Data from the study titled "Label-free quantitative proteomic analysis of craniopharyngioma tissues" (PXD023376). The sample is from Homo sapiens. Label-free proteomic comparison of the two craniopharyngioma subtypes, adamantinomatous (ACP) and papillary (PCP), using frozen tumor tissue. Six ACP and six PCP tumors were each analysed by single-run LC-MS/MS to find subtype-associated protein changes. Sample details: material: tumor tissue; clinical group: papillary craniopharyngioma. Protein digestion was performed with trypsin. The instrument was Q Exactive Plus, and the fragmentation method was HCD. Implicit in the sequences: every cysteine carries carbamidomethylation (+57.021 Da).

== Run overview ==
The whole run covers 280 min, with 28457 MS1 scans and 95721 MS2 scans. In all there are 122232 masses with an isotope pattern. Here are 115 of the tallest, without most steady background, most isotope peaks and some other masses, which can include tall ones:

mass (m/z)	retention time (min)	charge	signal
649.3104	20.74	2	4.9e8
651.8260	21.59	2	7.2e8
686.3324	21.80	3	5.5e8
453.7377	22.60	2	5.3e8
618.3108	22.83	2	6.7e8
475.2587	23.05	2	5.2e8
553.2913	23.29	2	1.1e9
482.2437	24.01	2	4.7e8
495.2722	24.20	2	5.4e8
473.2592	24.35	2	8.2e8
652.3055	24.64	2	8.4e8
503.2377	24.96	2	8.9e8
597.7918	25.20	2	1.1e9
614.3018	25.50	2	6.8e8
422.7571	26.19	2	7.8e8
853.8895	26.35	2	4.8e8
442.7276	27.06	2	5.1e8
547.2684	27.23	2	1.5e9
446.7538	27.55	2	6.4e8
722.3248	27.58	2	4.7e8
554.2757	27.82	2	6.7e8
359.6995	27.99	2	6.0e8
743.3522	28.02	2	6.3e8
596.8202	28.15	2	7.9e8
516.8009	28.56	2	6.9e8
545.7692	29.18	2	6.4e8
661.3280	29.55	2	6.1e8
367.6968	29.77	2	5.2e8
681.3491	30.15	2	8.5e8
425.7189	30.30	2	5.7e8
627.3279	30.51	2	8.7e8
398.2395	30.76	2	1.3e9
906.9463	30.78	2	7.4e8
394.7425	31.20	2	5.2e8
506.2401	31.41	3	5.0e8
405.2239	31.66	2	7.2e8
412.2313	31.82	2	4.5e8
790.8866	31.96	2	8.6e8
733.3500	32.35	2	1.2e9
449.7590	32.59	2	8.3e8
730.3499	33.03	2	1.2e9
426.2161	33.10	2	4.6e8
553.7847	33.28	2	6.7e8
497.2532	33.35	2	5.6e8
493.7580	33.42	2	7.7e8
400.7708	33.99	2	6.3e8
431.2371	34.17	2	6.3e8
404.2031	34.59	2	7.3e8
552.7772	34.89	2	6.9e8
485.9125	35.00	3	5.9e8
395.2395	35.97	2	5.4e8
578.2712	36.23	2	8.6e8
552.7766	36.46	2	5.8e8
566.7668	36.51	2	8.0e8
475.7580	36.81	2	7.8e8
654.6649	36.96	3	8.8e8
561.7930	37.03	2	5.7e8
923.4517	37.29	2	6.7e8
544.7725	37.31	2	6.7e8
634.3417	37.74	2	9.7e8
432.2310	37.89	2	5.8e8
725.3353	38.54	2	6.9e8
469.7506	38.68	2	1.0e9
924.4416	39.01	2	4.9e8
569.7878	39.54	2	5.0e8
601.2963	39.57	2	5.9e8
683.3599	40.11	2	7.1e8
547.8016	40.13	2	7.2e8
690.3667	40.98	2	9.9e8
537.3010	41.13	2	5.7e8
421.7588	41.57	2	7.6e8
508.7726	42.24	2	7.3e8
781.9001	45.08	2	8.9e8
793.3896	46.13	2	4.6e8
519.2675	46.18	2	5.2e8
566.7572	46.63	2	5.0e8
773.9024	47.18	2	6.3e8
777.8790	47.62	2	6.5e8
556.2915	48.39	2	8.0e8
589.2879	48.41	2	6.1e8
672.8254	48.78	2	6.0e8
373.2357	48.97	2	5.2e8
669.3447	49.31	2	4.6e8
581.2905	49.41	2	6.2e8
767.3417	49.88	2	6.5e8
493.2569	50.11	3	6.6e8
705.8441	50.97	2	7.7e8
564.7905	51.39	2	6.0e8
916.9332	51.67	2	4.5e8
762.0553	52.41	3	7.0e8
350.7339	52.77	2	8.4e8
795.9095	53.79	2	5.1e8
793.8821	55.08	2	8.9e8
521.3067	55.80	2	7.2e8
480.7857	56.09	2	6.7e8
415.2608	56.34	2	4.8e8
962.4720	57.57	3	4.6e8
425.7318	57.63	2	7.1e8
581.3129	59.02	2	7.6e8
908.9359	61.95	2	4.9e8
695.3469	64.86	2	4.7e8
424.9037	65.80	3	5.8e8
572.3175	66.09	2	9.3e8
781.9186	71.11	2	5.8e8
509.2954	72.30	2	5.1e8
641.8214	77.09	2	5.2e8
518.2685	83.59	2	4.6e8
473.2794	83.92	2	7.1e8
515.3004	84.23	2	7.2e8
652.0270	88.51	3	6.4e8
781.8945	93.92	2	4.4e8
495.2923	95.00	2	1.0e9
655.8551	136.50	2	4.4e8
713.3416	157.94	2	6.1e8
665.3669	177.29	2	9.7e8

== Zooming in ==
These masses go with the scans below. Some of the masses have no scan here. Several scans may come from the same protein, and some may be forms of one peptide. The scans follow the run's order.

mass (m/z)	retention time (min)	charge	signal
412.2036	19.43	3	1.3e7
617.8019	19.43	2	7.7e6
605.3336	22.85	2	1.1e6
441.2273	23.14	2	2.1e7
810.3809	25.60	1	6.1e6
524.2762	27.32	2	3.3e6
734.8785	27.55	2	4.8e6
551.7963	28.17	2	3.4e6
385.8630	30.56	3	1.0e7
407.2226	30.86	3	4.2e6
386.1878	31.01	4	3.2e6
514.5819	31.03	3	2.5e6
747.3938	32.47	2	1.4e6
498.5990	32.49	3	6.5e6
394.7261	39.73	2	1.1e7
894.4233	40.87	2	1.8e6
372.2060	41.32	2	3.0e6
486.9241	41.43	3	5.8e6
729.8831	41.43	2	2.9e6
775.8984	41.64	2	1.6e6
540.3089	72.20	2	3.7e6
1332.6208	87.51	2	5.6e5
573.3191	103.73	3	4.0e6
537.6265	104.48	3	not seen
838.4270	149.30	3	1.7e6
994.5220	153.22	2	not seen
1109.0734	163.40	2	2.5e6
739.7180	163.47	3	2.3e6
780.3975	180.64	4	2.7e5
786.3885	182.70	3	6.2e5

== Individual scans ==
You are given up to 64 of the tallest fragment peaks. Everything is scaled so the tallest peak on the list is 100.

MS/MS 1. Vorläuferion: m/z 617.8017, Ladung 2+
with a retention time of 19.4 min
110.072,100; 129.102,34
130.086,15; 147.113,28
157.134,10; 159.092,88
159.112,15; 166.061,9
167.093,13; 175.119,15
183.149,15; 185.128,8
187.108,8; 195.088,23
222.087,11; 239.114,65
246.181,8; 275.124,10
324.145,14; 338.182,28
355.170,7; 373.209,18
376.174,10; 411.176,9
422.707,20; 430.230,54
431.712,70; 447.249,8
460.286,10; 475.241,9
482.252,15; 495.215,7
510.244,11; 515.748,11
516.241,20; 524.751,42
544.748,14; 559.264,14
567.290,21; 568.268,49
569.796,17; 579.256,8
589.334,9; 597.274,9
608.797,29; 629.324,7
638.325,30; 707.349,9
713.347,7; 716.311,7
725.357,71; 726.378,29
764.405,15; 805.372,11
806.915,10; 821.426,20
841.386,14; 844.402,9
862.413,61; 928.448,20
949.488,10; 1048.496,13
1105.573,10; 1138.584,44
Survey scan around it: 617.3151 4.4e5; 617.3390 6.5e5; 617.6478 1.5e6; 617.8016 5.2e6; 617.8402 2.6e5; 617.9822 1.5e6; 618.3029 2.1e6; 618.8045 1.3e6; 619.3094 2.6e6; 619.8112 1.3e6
Plausible peptides: {"VSWHSAHGPEK": "99%"}
Source protein: Collagen alpha-1(VII) chain (COL7A1, Q02388)
Fragment matches:
147.113,y1
373.209,y3
430.230,y4
567.290,y5
638.325,y6
725.357,y7
862.413,y8
431.712,y8(2+)
1048.496,y9
524.751,y9(2+)
568.268,y10(2+)
187.108,b2
510.244,b4
597.274,b5
805.372,b7
544.748,b10(2+)
129.102,y1-18
130.086,y1-17
707.349,y7-18
422.707,y8-18(2+)
515.748,y9-18(2+)
516.241,y9-17(2+)
559.264,y10-18(2+)
159.112,a2
482.252,a4
608.797,prec-18(2+)
167.093,internal-HG-28
195.088,internal-HG
324.145,internal-WH
411.176,internal-SWH
110.072,imm H
159.092,imm W

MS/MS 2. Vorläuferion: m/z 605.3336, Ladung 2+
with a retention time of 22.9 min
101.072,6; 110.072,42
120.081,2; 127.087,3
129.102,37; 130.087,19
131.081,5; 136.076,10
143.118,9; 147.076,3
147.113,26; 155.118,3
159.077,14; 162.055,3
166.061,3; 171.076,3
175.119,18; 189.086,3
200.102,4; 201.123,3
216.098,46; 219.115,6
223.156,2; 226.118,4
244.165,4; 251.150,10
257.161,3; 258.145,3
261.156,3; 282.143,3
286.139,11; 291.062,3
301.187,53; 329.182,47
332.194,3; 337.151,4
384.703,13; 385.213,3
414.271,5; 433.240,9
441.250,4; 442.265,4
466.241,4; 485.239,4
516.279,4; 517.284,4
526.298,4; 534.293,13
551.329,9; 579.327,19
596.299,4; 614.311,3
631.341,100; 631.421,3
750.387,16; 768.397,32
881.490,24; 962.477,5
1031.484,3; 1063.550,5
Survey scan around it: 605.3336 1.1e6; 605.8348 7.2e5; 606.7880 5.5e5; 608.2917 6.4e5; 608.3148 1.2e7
Plausible peptides: {"QSILNRHWR": "70%"}
Source protein: Zinc finger protein 181 (ZNF181, Q2M3W8), if the peptide is right
Fragment matches:
175.119,y1
768.397,y5
384.703,y5(2+)
881.490,y6
441.250,y6(2+)
216.098,b2
329.182,b3
442.265,b4
101.072,a1
301.187,a3
414.271,a4
201.123,internal-SI
110.072,imm H

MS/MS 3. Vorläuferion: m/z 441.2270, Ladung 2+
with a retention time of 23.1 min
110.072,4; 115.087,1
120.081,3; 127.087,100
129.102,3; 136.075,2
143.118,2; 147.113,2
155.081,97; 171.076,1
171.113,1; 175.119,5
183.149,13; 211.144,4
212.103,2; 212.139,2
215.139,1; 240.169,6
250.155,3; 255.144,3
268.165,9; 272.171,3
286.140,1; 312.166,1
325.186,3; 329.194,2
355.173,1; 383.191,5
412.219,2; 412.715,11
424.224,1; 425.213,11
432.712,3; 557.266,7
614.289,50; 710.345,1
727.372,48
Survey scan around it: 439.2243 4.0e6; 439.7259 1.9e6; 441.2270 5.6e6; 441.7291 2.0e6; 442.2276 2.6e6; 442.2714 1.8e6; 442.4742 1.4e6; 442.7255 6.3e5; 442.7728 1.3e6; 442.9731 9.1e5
Plausible peptides: {"GPLGDP[Oxidation]GPR": "75%"}
Source protein: Collagen alpha-1(VII) chain (COL7A1, Q02388), if the peptide is right
Fragment matches:
175.119,y1
272.171,y2
329.194,y3
557.266,y5
614.289,y6
727.372,y7
412.715,y8(2+)
155.081,b2
268.165,b3
325.186,b4
255.144,y2-17
312.166,y3-17
425.213,y4-17
710.345,y7-17
250.155,b3-18
127.087,a2
240.169,a3
432.712,prec-17(2+)
143.118,internal-LG-28
171.076,internal-P[Oxidation]G
171.113,internal-LG
183.149,internal-PL-28
211.144,internal-PL
286.140,internal-LGD
383.191,internal-PLGD

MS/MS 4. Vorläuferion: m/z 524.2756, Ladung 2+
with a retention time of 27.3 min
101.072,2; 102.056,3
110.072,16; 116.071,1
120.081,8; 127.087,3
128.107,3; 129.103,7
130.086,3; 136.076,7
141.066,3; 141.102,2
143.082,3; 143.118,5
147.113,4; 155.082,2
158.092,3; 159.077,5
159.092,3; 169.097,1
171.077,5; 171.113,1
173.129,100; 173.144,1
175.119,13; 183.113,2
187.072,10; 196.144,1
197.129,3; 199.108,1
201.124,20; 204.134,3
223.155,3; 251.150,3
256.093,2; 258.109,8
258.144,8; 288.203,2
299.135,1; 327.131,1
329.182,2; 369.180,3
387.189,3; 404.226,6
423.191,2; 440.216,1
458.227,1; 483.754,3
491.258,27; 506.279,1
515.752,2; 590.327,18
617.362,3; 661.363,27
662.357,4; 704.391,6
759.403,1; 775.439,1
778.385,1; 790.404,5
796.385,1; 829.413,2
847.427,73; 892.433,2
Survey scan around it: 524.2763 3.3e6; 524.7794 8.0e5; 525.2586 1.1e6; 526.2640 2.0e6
Plausible peptides: {"SIGEAVSGTAR": "99%"}
Source protein: Collagen alpha-1(VII) chain (COL7A1, Q02388)
Fragment matches:
175.119,y1
404.226,y4
491.258,y5
590.327,y6
661.363,y7
790.404,y8
847.427,y9
201.124,b2
258.144,b3
387.189,b4
458.227,b5
158.092,y1-17
829.413,y9-18
183.113,b2-18
369.180,b4-18
440.216,b5-18
173.129,a2
141.066,internal-GT-18
143.118,internal-IG-28
159.077,internal-GT
171.113,internal-IG
187.072,internal-GE
258.109,internal-GEA
102.056,imm E

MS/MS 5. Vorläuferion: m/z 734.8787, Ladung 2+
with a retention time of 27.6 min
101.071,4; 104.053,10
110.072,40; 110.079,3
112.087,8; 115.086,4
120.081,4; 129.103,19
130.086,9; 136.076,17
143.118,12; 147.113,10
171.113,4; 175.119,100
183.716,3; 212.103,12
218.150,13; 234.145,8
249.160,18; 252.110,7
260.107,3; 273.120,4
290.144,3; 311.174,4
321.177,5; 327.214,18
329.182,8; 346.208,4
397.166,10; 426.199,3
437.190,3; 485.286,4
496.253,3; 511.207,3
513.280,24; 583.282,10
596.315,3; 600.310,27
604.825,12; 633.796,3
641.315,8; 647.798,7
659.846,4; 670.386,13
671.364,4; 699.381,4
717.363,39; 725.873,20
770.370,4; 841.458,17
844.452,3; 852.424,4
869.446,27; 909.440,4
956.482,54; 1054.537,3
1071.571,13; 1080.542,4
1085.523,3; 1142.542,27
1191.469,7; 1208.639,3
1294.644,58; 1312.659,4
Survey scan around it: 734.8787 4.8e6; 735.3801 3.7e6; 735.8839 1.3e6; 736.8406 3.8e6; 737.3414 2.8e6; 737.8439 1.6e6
Plausible peptides: {"GLRGEP[Oxidation]GSVPNVDR": "70%"}
Source protein: Collagen alpha-1(VII) chain (COL7A1, Q02388), if the peptide is right
Fragment matches:
175.119,y1
290.144,y2
600.310,y5
699.381,y6
956.482,y9
1085.523,y10
1142.542,y11
171.113,b2
327.214,b3
513.280,b5
869.446,b9
1080.542,b11
1294.644,b13
273.120,y2-17
583.282,y5-17
641.315,y12-17(2+)
496.253,b5-17
852.424,b9-17
143.118,a2
485.286,a5
841.458,a9
725.873,prec-18(2+)
212.103,internal-PN
311.174,internal-VPN
426.199,internal-PNVD
112.087,imm R-17

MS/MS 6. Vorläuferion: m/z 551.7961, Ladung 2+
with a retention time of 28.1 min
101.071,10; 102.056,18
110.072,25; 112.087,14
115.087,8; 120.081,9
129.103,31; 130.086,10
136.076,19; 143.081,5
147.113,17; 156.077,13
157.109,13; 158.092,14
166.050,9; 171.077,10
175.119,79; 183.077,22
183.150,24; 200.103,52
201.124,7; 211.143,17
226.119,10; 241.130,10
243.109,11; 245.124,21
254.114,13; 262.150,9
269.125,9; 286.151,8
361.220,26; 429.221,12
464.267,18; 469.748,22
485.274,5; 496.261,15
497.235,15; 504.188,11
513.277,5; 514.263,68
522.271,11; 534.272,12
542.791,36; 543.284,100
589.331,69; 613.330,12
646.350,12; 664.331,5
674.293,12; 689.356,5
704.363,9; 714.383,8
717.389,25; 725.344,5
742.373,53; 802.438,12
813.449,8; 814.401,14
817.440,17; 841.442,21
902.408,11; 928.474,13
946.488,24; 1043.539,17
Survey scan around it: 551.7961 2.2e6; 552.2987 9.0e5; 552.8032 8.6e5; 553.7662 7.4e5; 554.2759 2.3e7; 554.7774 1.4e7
Plausible peptides: {"RELDVEVSR": "99%"}
Source protein: Periplakin (PPL, O60437)
Fragment matches:
175.119,y1
262.150,y2
361.220,y3
589.331,y5
704.363,y6
817.440,y7
946.488,y8
286.151,b2
514.263,b4
613.330,b5
742.373,b6
841.442,b7
928.474,b8
157.109,y1-18
158.092,y1-17
245.124,y2-17
269.125,b2-17
497.235,b4-17
725.344,b6-17
714.383,a6
813.449,a7
542.791,prec-18(2+)
543.284,prec-17(2+)
102.056,imm E
112.087,imm R-17

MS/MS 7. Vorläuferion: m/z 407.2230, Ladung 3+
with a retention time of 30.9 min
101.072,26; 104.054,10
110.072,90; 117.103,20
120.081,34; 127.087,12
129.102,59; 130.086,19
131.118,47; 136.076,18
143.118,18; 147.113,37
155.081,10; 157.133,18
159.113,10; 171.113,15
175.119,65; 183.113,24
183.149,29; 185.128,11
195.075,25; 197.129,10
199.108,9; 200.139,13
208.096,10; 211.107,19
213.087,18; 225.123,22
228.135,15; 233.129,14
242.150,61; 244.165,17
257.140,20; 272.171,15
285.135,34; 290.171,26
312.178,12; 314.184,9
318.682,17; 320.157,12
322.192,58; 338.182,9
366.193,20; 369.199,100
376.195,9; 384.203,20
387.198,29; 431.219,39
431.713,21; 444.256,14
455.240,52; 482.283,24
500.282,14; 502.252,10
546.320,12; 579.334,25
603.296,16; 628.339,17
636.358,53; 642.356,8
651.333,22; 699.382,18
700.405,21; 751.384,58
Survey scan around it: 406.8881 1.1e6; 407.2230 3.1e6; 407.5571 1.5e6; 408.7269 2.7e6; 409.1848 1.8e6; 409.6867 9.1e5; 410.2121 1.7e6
Plausible peptides: {"LQVQN[Deamidated]GPIGHR": "99%"}
Source protein: Synaptojanin-2-binding protein (SYNJ2BP, P57105)
Fragment matches:
175.119,y1
312.178,y2
369.199,y3
482.283,y4
579.334,y5
290.171,y5(2+)
636.358,y6
318.682,y6(2+)
751.384,y7
376.195,y7(2+)
242.150,b2
233.129,y4-17(2+)
431.713,y8-17(2+)
225.123,b2-17
101.072,imm Q
110.072,imm H

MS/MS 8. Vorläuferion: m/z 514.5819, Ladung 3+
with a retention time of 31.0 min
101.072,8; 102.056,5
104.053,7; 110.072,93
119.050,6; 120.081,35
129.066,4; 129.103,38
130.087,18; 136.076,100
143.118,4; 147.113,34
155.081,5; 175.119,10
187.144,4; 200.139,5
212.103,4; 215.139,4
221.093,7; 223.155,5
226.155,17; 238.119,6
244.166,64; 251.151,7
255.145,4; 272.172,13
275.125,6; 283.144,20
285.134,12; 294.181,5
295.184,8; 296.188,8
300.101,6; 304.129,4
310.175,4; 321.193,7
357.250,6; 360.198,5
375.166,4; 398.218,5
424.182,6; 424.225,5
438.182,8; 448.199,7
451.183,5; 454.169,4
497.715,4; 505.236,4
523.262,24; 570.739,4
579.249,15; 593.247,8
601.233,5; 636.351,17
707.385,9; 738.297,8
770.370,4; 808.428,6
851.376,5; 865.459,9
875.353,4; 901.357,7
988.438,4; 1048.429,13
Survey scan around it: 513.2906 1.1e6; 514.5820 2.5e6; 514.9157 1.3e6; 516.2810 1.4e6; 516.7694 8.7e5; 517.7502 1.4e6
Plausible peptides: {"YFHHNSDFHIPK": "99%"}
Source protein: Low affinity immunoglobulin gamma Fc region receptor III-B (FCGR3B, O75015)
Fragment matches:
147.113,y1
244.166,y2
357.250,y3
321.193,y5(2+)
448.199,b3
901.357,b7
451.183,b7(2+)
1048.429,b8
593.247,b9(2+)
129.103,y1-18
130.087,y1-17
226.155,y2-18
283.144,a2
223.155,internal-HI-28
251.151,internal-HI
275.125,internal-HH
285.134,internal-FH
398.218,internal-FHI
454.169,internal-HNSD
110.072,imm H
120.081,imm F
136.076,imm Y

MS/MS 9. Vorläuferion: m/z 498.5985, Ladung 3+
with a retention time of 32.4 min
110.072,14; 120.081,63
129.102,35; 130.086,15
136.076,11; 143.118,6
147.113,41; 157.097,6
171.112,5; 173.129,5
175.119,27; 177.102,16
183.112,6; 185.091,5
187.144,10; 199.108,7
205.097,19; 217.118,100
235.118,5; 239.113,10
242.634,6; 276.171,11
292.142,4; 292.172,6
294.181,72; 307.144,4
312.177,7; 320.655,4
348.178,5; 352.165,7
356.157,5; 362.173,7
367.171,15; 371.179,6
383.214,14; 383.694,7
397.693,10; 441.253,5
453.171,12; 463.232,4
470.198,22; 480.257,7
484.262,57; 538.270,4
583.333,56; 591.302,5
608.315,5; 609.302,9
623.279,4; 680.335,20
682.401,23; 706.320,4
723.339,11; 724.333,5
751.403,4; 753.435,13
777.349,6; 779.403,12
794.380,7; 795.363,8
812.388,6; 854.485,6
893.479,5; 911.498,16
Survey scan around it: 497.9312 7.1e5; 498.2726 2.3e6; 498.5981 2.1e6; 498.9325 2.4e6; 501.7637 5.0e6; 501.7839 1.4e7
Plausible peptides: {"PSGNNLGTAVVTAHR": "99%"}
Source protein: Collagen alpha-1(VII) chain (COL7A1, Q02388)
Fragment matches:
175.119,y1
312.177,y2
383.214,y3
484.262,y4
242.634,y4(2+)
583.333,y5
292.172,y5(2+)
682.401,y6
753.435,y7
854.485,y8
911.498,y9
185.091,b2
356.157,b4
470.198,b5
812.388,b9
453.171,b5-17
623.279,b7-17
723.339,b8-18
794.380,b9-18
795.363,b9-17
157.097,a2
110.072,imm H

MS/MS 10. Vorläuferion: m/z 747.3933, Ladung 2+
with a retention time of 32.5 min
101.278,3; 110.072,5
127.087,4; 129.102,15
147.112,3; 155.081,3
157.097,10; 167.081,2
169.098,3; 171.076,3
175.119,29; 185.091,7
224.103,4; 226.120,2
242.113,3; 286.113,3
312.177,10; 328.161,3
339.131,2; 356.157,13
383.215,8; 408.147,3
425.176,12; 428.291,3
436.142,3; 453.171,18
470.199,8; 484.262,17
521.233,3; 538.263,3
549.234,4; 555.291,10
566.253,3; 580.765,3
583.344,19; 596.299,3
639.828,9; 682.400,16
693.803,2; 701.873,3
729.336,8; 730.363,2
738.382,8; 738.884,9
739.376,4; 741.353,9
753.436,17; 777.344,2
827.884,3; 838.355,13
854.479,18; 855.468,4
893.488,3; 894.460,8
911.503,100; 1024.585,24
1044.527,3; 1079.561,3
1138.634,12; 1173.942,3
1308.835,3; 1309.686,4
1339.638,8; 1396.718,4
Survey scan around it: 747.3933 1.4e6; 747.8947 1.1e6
Same neutral mass as scan 9, in a different charge state and at about the same time. Shared peaks include scan 9's y1, y2, y3, y4, y6, y7, y8 and y9.
Plausible peptides: {"PSGNNLGTAVVTAHR": "99%"}
Source protein: Collagen alpha-1(VII) chain (COL7A1, Q02388)
Fragment matches:
175.119,y1
312.177,y2
383.215,y3
484.262,y4
682.400,y6
753.436,y7
854.479,y8
911.503,y9
1024.585,y10
1138.634,y11
1309.686,y13
1396.718,y14
185.091,b2
242.113,b3
356.157,b4
470.199,b5
741.353,b8
893.488,y9-18
167.081,b2-18
224.103,b3-18
339.131,b4-17
453.171,b5-17
566.253,b6-17
157.097,a2
328.161,a4
738.382,prec-18(2+)
738.884,prec-17(2+)
286.113,internal-GNN
110.072,imm H

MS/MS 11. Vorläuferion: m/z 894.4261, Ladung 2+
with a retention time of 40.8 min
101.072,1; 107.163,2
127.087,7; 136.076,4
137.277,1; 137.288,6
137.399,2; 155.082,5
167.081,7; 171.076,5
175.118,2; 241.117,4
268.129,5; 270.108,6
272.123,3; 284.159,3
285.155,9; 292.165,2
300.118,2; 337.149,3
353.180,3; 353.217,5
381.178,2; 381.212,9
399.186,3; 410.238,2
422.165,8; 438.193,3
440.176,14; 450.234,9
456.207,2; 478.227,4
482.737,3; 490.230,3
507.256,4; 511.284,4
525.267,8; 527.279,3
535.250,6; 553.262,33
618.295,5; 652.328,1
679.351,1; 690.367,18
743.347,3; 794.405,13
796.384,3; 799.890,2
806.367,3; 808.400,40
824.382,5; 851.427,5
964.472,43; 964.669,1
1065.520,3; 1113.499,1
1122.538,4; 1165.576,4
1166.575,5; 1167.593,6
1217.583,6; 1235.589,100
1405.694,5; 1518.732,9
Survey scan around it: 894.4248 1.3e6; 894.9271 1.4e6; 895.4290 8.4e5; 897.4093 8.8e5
Plausible peptides: {"DGPP[Oxidation]GLP[Oxidation]GTP[Oxidation]GPP[Oxidation]GP[Oxidation]P[Oxidation]GPK": "30%", "DGPP[Oxidation]GLP[Oxidation]GTP[Oxidation]GPP[Oxidation]GPP[Oxidation]GP[Oxidation]K": "20%", "DGPP[Oxidation]GLP[Oxidation]GTP[Oxidation]GP[Oxidation]P[Oxidation]GPP[Oxidation]GPK": "15%"}
These differ only in where the modification sits.
Source protein: Collagen alpha-1(VII) chain (COL7A1, Q02388), if the peptide is right
Fragment matches (best match):
527.279,y5
794.405,y8
851.427,y9
964.472,y10
482.737,y10(2+)
1065.520,y11
1122.538,y12
1235.589,y13
618.295,y13(2+)
1405.694,y15
1518.732,y16
808.400,y17(2+)
270.108,b3
440.176,b5
553.262,b6
824.382,b9
284.159,y3-17
1217.583,y13-18
799.890,y17-17(2+)
422.165,b5-18
535.250,b6-18
806.367,b9-18
525.267,a6
796.384,a9
127.087,internal-GP-28
155.082,internal-GP
171.076,internal-P[Oxidation]G
268.129,internal-GPP[Oxidation]
272.123,internal-P[Oxidation]GT
381.178,internal-P[Oxidation]GPP[Oxidation]
381.212,internal-PP[Oxidation]GL

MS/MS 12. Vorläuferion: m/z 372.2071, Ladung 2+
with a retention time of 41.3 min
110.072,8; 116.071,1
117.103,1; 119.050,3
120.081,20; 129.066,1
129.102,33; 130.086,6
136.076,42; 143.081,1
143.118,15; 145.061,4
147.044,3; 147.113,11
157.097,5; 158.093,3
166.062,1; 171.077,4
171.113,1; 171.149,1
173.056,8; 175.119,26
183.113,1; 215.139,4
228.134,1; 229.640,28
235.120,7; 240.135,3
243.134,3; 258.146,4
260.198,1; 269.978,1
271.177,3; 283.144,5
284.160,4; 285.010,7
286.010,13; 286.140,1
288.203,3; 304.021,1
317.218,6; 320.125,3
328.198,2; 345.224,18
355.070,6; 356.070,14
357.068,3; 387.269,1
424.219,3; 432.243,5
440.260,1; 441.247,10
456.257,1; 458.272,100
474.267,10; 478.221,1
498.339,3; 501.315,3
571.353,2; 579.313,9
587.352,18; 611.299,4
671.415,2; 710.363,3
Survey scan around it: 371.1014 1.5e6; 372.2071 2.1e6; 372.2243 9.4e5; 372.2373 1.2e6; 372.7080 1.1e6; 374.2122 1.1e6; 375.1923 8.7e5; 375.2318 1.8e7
Plausible peptides: {"DGLP[Oxidation]GLR": "90%"}
Source protein: Collagen alpha-1(VII) chain (COL7A1, Q02388)
Fragment matches:
175.119,y1
288.203,y2
345.224,y3
458.272,y4
229.640,y4(2+)
571.353,y5
173.056,b2
286.140,b3
158.093,y1-17
271.177,y2-17
328.198,y3-17
440.260,y4-18
441.247,y4-17
145.061,a2
258.146,a3
143.081,internal-P[Oxidation]G-28
143.118,internal-GL-28
171.077,internal-P[Oxidation]G
171.113,internal-GL
284.160,internal-GLP[Oxidation]

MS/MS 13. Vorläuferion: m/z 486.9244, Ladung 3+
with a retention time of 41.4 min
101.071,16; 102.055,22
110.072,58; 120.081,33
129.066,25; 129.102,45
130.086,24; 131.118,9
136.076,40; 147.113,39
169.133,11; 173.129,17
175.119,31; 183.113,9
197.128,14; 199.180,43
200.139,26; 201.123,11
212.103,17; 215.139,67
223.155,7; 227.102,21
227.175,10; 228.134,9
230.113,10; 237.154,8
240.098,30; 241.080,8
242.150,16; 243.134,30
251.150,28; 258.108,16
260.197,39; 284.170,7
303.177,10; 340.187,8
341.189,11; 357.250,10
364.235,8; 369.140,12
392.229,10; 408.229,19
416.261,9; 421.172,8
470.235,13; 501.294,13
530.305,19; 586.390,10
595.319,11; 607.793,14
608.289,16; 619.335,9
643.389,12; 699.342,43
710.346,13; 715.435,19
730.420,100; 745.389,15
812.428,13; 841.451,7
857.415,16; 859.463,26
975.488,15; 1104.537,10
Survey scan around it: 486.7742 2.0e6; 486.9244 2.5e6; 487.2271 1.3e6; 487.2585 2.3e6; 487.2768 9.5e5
Plausible peptides: {"ILQEYITQEGHK": "99%"}
Source protein: AP-1 complex subunit mu-1 (AP1M1, Q9BXS5)
Fragment matches:
147.113,y1
284.170,y2
341.189,y3
470.235,y4
699.342,y6
812.428,y7
975.488,y8
1104.537,y9
227.175,b2
129.102,y1-18
130.086,y1-17
607.793,y10-18(2+)
608.289,y10-17(2+)
199.180,a2
421.172,internal-QEY
101.071,imm Q
102.055,imm E
110.072,imm H
136.076,imm Y

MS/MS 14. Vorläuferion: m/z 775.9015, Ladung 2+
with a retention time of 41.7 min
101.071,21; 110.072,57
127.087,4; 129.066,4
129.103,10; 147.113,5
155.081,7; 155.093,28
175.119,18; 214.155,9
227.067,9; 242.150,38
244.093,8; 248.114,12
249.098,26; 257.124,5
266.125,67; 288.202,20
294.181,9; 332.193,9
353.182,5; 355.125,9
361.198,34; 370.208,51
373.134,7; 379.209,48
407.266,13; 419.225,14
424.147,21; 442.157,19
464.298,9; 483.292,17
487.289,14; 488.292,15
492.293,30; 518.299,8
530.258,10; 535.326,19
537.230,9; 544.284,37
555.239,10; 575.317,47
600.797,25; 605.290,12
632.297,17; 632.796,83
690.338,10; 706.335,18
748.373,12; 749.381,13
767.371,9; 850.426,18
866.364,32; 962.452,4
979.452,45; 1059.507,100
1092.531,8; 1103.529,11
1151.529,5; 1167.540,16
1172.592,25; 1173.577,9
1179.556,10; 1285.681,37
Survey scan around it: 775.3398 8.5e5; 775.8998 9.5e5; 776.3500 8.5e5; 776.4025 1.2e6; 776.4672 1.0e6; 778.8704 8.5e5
Plausible peptides: {"HQILPGNTDSAEIR": "99%"}
Source protein: Collagen alpha-1(VII) chain (COL7A1, Q02388)
Fragment matches:
175.119,y1
288.202,y2
575.317,y5
690.338,y6
962.452,y9
1059.507,y10
530.258,y10(2+)
1172.592,y11
1285.681,y12
266.125,b2
379.209,b3
492.293,b4
632.297,b12(2+)
248.114,b2-18
249.098,b2-17
361.198,b3-18
464.298,a4
127.087,internal-PG-28
155.081,internal-PG
214.155,internal-QI-28
242.150,internal-QI
101.071,imm Q
110.072,imm H

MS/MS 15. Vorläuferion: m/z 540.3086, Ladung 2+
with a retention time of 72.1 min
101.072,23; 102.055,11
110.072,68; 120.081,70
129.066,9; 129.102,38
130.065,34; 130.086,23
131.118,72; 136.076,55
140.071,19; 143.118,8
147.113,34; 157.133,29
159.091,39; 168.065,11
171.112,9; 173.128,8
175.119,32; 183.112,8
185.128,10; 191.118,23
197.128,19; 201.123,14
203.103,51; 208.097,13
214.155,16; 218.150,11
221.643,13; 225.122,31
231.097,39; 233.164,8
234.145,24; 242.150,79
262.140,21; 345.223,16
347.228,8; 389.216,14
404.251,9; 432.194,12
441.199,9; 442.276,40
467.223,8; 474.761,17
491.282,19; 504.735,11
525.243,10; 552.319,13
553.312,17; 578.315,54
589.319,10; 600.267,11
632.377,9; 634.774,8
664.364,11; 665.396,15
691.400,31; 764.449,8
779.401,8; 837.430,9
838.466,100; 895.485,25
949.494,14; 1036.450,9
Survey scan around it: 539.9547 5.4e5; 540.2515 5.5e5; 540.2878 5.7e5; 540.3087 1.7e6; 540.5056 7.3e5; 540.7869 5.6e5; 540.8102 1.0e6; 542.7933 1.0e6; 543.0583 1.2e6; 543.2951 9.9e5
Plausible peptides: {"LQFISSGLSK": "99%"}
Source protein: Aconitate hydratase, mitochondrial (ACO2, Q99798)
Fragment matches:
147.113,y1
234.145,y2
347.228,y3
404.251,y4
491.282,y5
578.315,y6
691.400,y7
838.466,y8
242.150,b2
389.216,b3
129.102,y1-18
130.086,y1-17
949.494,y9-17
474.761,y9-18(2+)
225.122,b2-17
214.155,a2
101.072,imm Q
120.081,imm F

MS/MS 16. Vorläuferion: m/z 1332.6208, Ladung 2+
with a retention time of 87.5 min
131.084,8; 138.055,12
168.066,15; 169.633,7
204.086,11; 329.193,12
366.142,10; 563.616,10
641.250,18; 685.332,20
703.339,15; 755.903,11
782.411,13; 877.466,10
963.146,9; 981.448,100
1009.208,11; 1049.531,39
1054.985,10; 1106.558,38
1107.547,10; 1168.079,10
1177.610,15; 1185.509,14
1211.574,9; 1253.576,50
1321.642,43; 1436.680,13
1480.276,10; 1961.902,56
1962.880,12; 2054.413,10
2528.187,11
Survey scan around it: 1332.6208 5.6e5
Plausible peptides: {"GTP[Oxidation]GIGGFP[Oxidation]GPSGNDGSAGPP[Oxidation]GPP[Oxidation]GSVGPR": "30%"}
Source protein: Collagen alpha-1(VII) chain (COL7A1, Q02388), if the peptide is right
Fragment matches:
329.193,y3
782.411,y8
1049.531,y11
1106.558,y12
1177.610,y13
1321.642,y15
1436.680,y16
1961.902,y22
981.448,y22(2+)
1054.985,y23(2+)
1253.576,y28(2+)
703.339,b8
685.332,b8-18
1962.880,b23-17
131.084,a2

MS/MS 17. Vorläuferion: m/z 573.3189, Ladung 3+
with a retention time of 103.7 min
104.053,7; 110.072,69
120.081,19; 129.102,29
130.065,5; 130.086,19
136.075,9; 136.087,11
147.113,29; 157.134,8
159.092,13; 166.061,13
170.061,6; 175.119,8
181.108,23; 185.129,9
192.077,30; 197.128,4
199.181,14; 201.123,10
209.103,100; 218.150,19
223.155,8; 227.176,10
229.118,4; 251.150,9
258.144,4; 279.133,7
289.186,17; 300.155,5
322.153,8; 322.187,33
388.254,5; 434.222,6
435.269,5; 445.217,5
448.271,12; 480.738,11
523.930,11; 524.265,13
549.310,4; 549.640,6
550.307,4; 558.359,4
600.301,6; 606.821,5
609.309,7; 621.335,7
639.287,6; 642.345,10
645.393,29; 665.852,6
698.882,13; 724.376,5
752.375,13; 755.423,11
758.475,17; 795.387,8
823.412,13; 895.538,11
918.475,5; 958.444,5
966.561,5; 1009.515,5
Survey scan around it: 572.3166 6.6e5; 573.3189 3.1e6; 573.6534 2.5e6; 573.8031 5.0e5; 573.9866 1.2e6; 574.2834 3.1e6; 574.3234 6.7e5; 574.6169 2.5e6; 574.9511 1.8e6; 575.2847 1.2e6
Plausible peptides: {"AHLLADMAHISGLVAAK": "99%"}
Source protein: Serine hydroxymethyltransferase, mitochondrial (SHMT2, P34897)
Fragment matches:
147.113,y1
218.150,y2
289.186,y3
388.254,y4
558.359,y6
645.393,y7
758.475,y8
895.538,y9
448.271,y9(2+)
549.310,y11(2+)
606.821,y12(2+)
642.345,y13(2+)
698.882,y14(2+)
755.423,y15(2+)
549.640,y16(3+)
209.103,b2
322.187,b3
435.269,b4
621.335,b6
752.375,b7
823.412,b8
480.738,b9(2+)
609.309,b12(2+)
665.852,b13(2+)
129.102,y1-18
130.086,y1-17
201.123,y2-17
600.301,b12-18(2+)
181.108,a2
724.376,a7
157.134,internal-LA-28
185.129,internal-LA
199.181,internal-LL-28
223.155,internal-HL-28
227.176,internal-LL
251.150,internal-HL
258.144,internal-ISG
300.155,internal-LAD
104.053,imm M
110.072,imm H

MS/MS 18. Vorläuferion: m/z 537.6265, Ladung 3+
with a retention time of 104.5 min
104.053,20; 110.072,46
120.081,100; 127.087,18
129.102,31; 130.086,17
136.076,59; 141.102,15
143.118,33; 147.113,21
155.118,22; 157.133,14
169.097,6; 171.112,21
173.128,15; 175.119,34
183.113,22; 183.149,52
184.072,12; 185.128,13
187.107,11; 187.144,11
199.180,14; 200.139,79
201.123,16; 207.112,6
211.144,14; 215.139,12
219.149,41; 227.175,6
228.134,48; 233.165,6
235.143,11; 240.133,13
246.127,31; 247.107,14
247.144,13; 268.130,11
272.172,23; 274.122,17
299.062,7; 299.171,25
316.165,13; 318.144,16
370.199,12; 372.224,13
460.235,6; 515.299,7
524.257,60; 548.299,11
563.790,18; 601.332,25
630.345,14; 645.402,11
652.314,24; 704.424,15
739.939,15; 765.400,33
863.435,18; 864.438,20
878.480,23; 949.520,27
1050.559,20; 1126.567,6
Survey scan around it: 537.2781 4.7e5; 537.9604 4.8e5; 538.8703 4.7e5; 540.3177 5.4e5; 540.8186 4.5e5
Plausible peptides: {"NLAVYTALLQPHDR": "99%"}
Source protein: Serine hydroxymethyltransferase, mitochondrial (SHMT2, P34897)
Fragment matches:
175.119,y1
524.257,y4
652.314,y5
765.400,y6
878.480,y7
949.520,y8
1050.559,y9
228.134,b2
299.171,b3
318.144,y5-17(2+)
200.139,a2
110.072,imm H
136.076,imm Y

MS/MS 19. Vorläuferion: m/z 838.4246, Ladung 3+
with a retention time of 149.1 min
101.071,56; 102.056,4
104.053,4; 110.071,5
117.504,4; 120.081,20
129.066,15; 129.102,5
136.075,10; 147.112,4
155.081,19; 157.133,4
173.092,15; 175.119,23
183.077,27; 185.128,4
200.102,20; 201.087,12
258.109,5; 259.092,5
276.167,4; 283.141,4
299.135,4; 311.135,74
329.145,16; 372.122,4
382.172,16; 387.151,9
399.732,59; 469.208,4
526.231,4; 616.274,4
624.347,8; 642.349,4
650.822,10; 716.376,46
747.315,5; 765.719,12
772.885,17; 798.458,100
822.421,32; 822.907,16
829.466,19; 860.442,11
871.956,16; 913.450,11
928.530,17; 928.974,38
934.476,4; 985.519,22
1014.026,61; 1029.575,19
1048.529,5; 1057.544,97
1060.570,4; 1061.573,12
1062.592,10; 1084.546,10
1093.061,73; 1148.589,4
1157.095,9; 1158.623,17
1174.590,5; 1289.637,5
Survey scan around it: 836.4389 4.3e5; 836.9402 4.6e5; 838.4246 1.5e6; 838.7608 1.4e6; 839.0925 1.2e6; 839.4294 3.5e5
Plausible peptides: {"EAQASGLNVVMLGMAGADPEQLRR": "99%"}
Source protein: Collagen alpha-1(VII) chain (COL7A1, Q02388)
Fragment matches:
175.119,y1
798.458,y6
399.732,y6(2+)
650.822,y12(2+)
772.885,y14(2+)
822.421,y15(2+)
871.956,y16(2+)
928.974,y17(2+)
985.519,y18(2+)
1014.026,y19(2+)
1057.544,y20(2+)
1093.061,y21(2+)
1157.095,y22(2+)
201.087,b2
329.145,b3
1048.529,y20-18(2+)
1084.546,y21-17(2+)
1148.589,y22-17(2+)
183.077,b2-18
311.135,b3-18
382.172,b4-18
469.208,b5-18
102.056,a1
173.092,a2
200.102,internal-AQ
624.347,internal-PEQLR
101.071,imm Q
104.053,imm M
Probable co-eluting peptide: GAEEMETVIPVDVMR, 2+, precursor 838.40. Ions: b2 129.066, b3 258.109, b4 387.151, y6 716.376, y8 928.530, y9 1029.575, y10 1158.623

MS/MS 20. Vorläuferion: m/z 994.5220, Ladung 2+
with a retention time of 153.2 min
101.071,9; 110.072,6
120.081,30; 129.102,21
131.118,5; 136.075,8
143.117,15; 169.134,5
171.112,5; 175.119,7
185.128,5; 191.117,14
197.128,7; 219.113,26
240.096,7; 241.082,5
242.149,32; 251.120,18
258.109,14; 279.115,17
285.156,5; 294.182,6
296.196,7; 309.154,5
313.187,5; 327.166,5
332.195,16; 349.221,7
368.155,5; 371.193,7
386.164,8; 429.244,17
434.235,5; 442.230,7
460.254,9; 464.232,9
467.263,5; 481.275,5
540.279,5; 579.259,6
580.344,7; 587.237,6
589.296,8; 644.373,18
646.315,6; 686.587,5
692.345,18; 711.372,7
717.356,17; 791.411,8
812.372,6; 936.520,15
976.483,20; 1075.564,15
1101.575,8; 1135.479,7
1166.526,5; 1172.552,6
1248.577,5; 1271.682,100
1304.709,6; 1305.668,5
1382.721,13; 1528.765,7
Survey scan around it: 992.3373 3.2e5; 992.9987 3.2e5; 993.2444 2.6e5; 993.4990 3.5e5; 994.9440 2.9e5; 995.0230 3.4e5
Plausible peptides: {"FALQEQPVVNAVIDDTTK": "99%"}
Source protein: Dihydrolipoyllysine-residue succinyltransferase component of 2-oxoglutarate dehydrogenase complex, mitochondrial (DLST, P36957)
Fragment matches:
464.232,y4
579.259,y5
692.345,y6
791.411,y7
976.483,y9
1075.564,y10
1271.682,y12
1528.765,y14
219.113,b2
332.195,b3
460.254,b4
589.296,b5
717.356,b6
129.102,y1-18
1382.721,y13-17
191.117,a2
143.117,internal-AV-28
169.134,internal-PV-28
171.112,internal-AV
185.128,internal-AL
197.128,internal-PV
240.096,internal-QE-18
242.149,internal-LQ
258.109,internal-QE
285.156,internal-VNA
296.196,internal-PVV
313.187,internal-ALQ
368.155,internal-QEQ-18
371.193,internal-LQE
386.164,internal-QEQ
442.230,internal-ALQE
481.275,internal-PVVNA
580.344,internal-PVVNAV
101.071,imm Q
120.081,imm F

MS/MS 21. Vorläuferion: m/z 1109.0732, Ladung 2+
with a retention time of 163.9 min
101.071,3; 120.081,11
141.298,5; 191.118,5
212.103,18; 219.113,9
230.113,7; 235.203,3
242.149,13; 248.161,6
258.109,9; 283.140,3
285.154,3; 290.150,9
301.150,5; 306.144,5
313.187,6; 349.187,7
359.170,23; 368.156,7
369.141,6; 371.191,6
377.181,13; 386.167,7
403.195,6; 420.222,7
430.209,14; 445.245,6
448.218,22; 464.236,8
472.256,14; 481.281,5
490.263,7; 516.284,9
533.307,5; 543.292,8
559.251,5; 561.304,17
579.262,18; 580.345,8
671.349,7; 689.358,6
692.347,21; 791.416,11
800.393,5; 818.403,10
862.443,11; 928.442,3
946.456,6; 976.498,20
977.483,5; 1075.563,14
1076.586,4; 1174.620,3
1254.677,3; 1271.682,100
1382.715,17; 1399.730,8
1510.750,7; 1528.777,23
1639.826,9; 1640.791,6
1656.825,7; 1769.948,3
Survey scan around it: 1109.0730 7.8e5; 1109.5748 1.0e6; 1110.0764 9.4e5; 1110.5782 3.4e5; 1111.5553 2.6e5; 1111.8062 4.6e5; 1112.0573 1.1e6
Against scan 20, this peptide measures about 229.10 Da heavier. Shared peaks include scan 20's y4, y5, y6, y7, y9, y10, y12 and y14. Shifted by that mass: scan 20's b2 to 448.218 (b5 here), b3 to 561.304 (b6 here), b4 to 689.358 (b7 here), b5 to 818.403 (b8 here), b6 to 946.456 (b9 here).
Plausible peptides: {"ASAFALQEQPVVNAVIDDTTK": "99%"}
Source protein: Dihydrolipoyllysine-residue succinyltransferase component of 2-oxoglutarate dehydrogenase complex, mitochondrial (DLST, P36957)
Fragment matches:
248.161,y2
464.236,y4
579.262,y5
692.347,y6
791.416,y7
862.443,y8
976.498,y9
1075.563,y10
1174.620,y11
1271.682,y12
1399.730,y13
1528.777,y14
1656.825,y15
1769.948,y16
230.113,b3
377.181,b4
448.218,b5
561.304,b6
689.358,b7
818.403,b8
946.456,b9
1254.677,y12-17
1382.715,y13-17
1510.750,y14-18
1639.826,y15-17
212.103,b3-18
359.170,b4-18
430.209,b5-18
543.292,b6-18
671.349,b7-18
800.393,b8-18
928.442,b9-18
349.187,a4
420.222,a5
533.307,a6
191.118,internal-AF-28
219.113,internal-AF
242.149,internal-LQ
258.109,internal-QE
285.154,internal-VNA
290.150,internal-AFA
306.144,internal-SAF
313.187,internal-ALQ
368.156,internal-QEQ-18
371.191,internal-LQE
386.167,internal-QEQ
580.345,internal-PVVNAV
101.071,imm Q
120.081,imm F

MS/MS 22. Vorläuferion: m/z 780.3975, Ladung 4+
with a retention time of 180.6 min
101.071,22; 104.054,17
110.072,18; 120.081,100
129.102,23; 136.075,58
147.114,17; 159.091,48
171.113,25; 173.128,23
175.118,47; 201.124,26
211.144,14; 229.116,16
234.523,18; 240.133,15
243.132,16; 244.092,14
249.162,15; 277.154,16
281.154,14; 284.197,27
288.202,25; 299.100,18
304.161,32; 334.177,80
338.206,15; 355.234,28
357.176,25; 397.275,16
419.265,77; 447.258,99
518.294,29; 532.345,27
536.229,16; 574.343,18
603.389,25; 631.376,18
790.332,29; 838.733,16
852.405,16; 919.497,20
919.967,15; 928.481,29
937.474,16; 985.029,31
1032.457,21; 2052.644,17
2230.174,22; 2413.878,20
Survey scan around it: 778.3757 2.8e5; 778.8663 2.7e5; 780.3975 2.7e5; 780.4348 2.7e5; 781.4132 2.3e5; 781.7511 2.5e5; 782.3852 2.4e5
Plausible peptides: unidentified

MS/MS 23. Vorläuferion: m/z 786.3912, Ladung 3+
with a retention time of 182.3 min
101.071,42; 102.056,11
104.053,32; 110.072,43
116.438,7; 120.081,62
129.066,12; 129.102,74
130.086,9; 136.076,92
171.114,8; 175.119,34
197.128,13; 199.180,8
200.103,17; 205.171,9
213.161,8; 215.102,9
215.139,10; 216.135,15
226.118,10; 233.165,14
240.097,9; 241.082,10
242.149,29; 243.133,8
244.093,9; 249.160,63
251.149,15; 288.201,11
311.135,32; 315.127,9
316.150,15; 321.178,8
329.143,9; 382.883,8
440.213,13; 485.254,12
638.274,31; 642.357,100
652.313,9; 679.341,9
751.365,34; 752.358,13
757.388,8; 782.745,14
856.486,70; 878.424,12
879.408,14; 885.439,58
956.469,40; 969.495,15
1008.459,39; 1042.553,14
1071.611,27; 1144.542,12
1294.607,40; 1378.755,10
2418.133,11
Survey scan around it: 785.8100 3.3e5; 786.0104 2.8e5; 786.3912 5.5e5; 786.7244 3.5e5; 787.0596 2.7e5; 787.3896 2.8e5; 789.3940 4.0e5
Compared with scan 19, this peptide measures about 156.10 Da lighter. Shared peaks include that scan's b3 and y1. Shifted by that mass: scan 19's y6 to 642.357 (y5 here).
Plausible peptides: {"EAQASGLNVVMLGMAGADPEQLR": "90%"}
Source protein: Collagen alpha-1(VII) chain (COL7A1, Q02388)
Fragment matches:
175.119,y1
288.201,y2
642.357,y5
757.388,y6
885.439,y8
956.469,y9
1144.542,y11
329.143,b3
969.495,b10
311.135,b3-18
102.056,a1
200.103,internal-AGA
244.093,internal-GAD
315.127,internal-AGAD
101.071,imm Q
104.053,imm M

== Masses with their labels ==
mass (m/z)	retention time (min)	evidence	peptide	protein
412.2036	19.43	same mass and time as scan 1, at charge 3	VSWHSAHGPEK	COL7A1
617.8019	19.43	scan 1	VSWHSAHGPEK	COL7A1
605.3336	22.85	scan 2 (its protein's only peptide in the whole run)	QSILNRHWR (uncertain)	ZNF181, if the peptide is right (rests on one peptide)
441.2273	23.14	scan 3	GPLGDP[Oxidation]GPR (uncertain)	COL7A1, if the peptide is right
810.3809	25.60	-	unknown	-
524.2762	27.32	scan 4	SIGEAVSGTAR	COL7A1
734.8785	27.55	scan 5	GLRGEP[Oxidation]GSVPNVDR (uncertain)	COL7A1, if the peptide is right
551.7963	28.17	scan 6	RELDVEVSR	PPL
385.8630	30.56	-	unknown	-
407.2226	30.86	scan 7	LQVQN[Deamidated]GPIGHR	SYNJ2BP
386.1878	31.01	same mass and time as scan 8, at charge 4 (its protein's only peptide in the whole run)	YFHHNSDFHIPK	FCGR3B (rests on one peptide)
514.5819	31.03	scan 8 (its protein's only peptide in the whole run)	YFHHNSDFHIPK	FCGR3B (rests on one peptide)
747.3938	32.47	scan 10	PSGNNLGTAVVTAHR	COL7A1
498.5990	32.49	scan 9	PSGNNLGTAVVTAHR	COL7A1
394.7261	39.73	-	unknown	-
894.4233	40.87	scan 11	DGPP[Oxidation]GLP[Oxidation]GTP[Oxidation]GPP[Oxidation]GP[Oxidation]P[Oxidation]GPK (only a guess)	COL7A1, if the peptide is right
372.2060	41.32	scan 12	DGLP[Oxidation]GLR	COL7A1
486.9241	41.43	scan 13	ILQEYITQEGHK	AP1M1
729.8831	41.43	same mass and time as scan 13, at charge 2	ILQEYITQEGHK	AP1M1
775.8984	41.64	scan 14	HQILPGNTDSAEIR	COL7A1
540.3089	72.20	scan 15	LQFISSGLSK	ACO2
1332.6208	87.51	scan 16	GTP[Oxidation]GIGGFP[Oxidation]GPSGNDGSAGPP[Oxidation]GPP[Oxidation]GSVGPR (only a guess)	COL7A1, if the peptide is right
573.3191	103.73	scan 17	AHLLADMAHISGLVAAK	SHMT2
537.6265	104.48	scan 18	NLAVYTALLQPHDR	SHMT2
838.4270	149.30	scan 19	EAQASGLNVVMLGMAGADPEQLRR	COL7A1
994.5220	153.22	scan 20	FALQEQPVVNAVIDDTTK	DLST
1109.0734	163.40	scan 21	ASAFALQEQPVVNAVIDDTTK	DLST
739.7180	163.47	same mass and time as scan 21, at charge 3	ASAFALQEQPVVNAVIDDTTK	DLST
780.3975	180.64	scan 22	unknown	-
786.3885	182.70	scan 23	EAQASGLNVVMLGMAGADPEQLR	COL7A1

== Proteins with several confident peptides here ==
- Scans 1, 4, 9, 10, 12, 14, 19 and 23: 7 peptides of Collagen alpha-1(VII) chain (COL7A1, Q02388). These scans cover residues 314-324, 717-727, 819-832, 1129-1143, 1179-1202 and 1808-1814 of its 2944 residues. Scans 3, 5, 11 and 16 may belong here too.
- Scans 17 and 18: 2 peptides of Serine hydroxymethyltransferase, mitochondrial (SHMT2, P34897). These scans cover residues 147-160 and 246-262 of its 504 residues.
- Scans 20 and 21: 2 peptides of Dihydrolipoyllysine-residue succinyltransferase component of 2-oxoglutarate dehydrogenase complex, mitochondrial (DLST, P36957). These scans cover residues 287-307 of its 453 residues.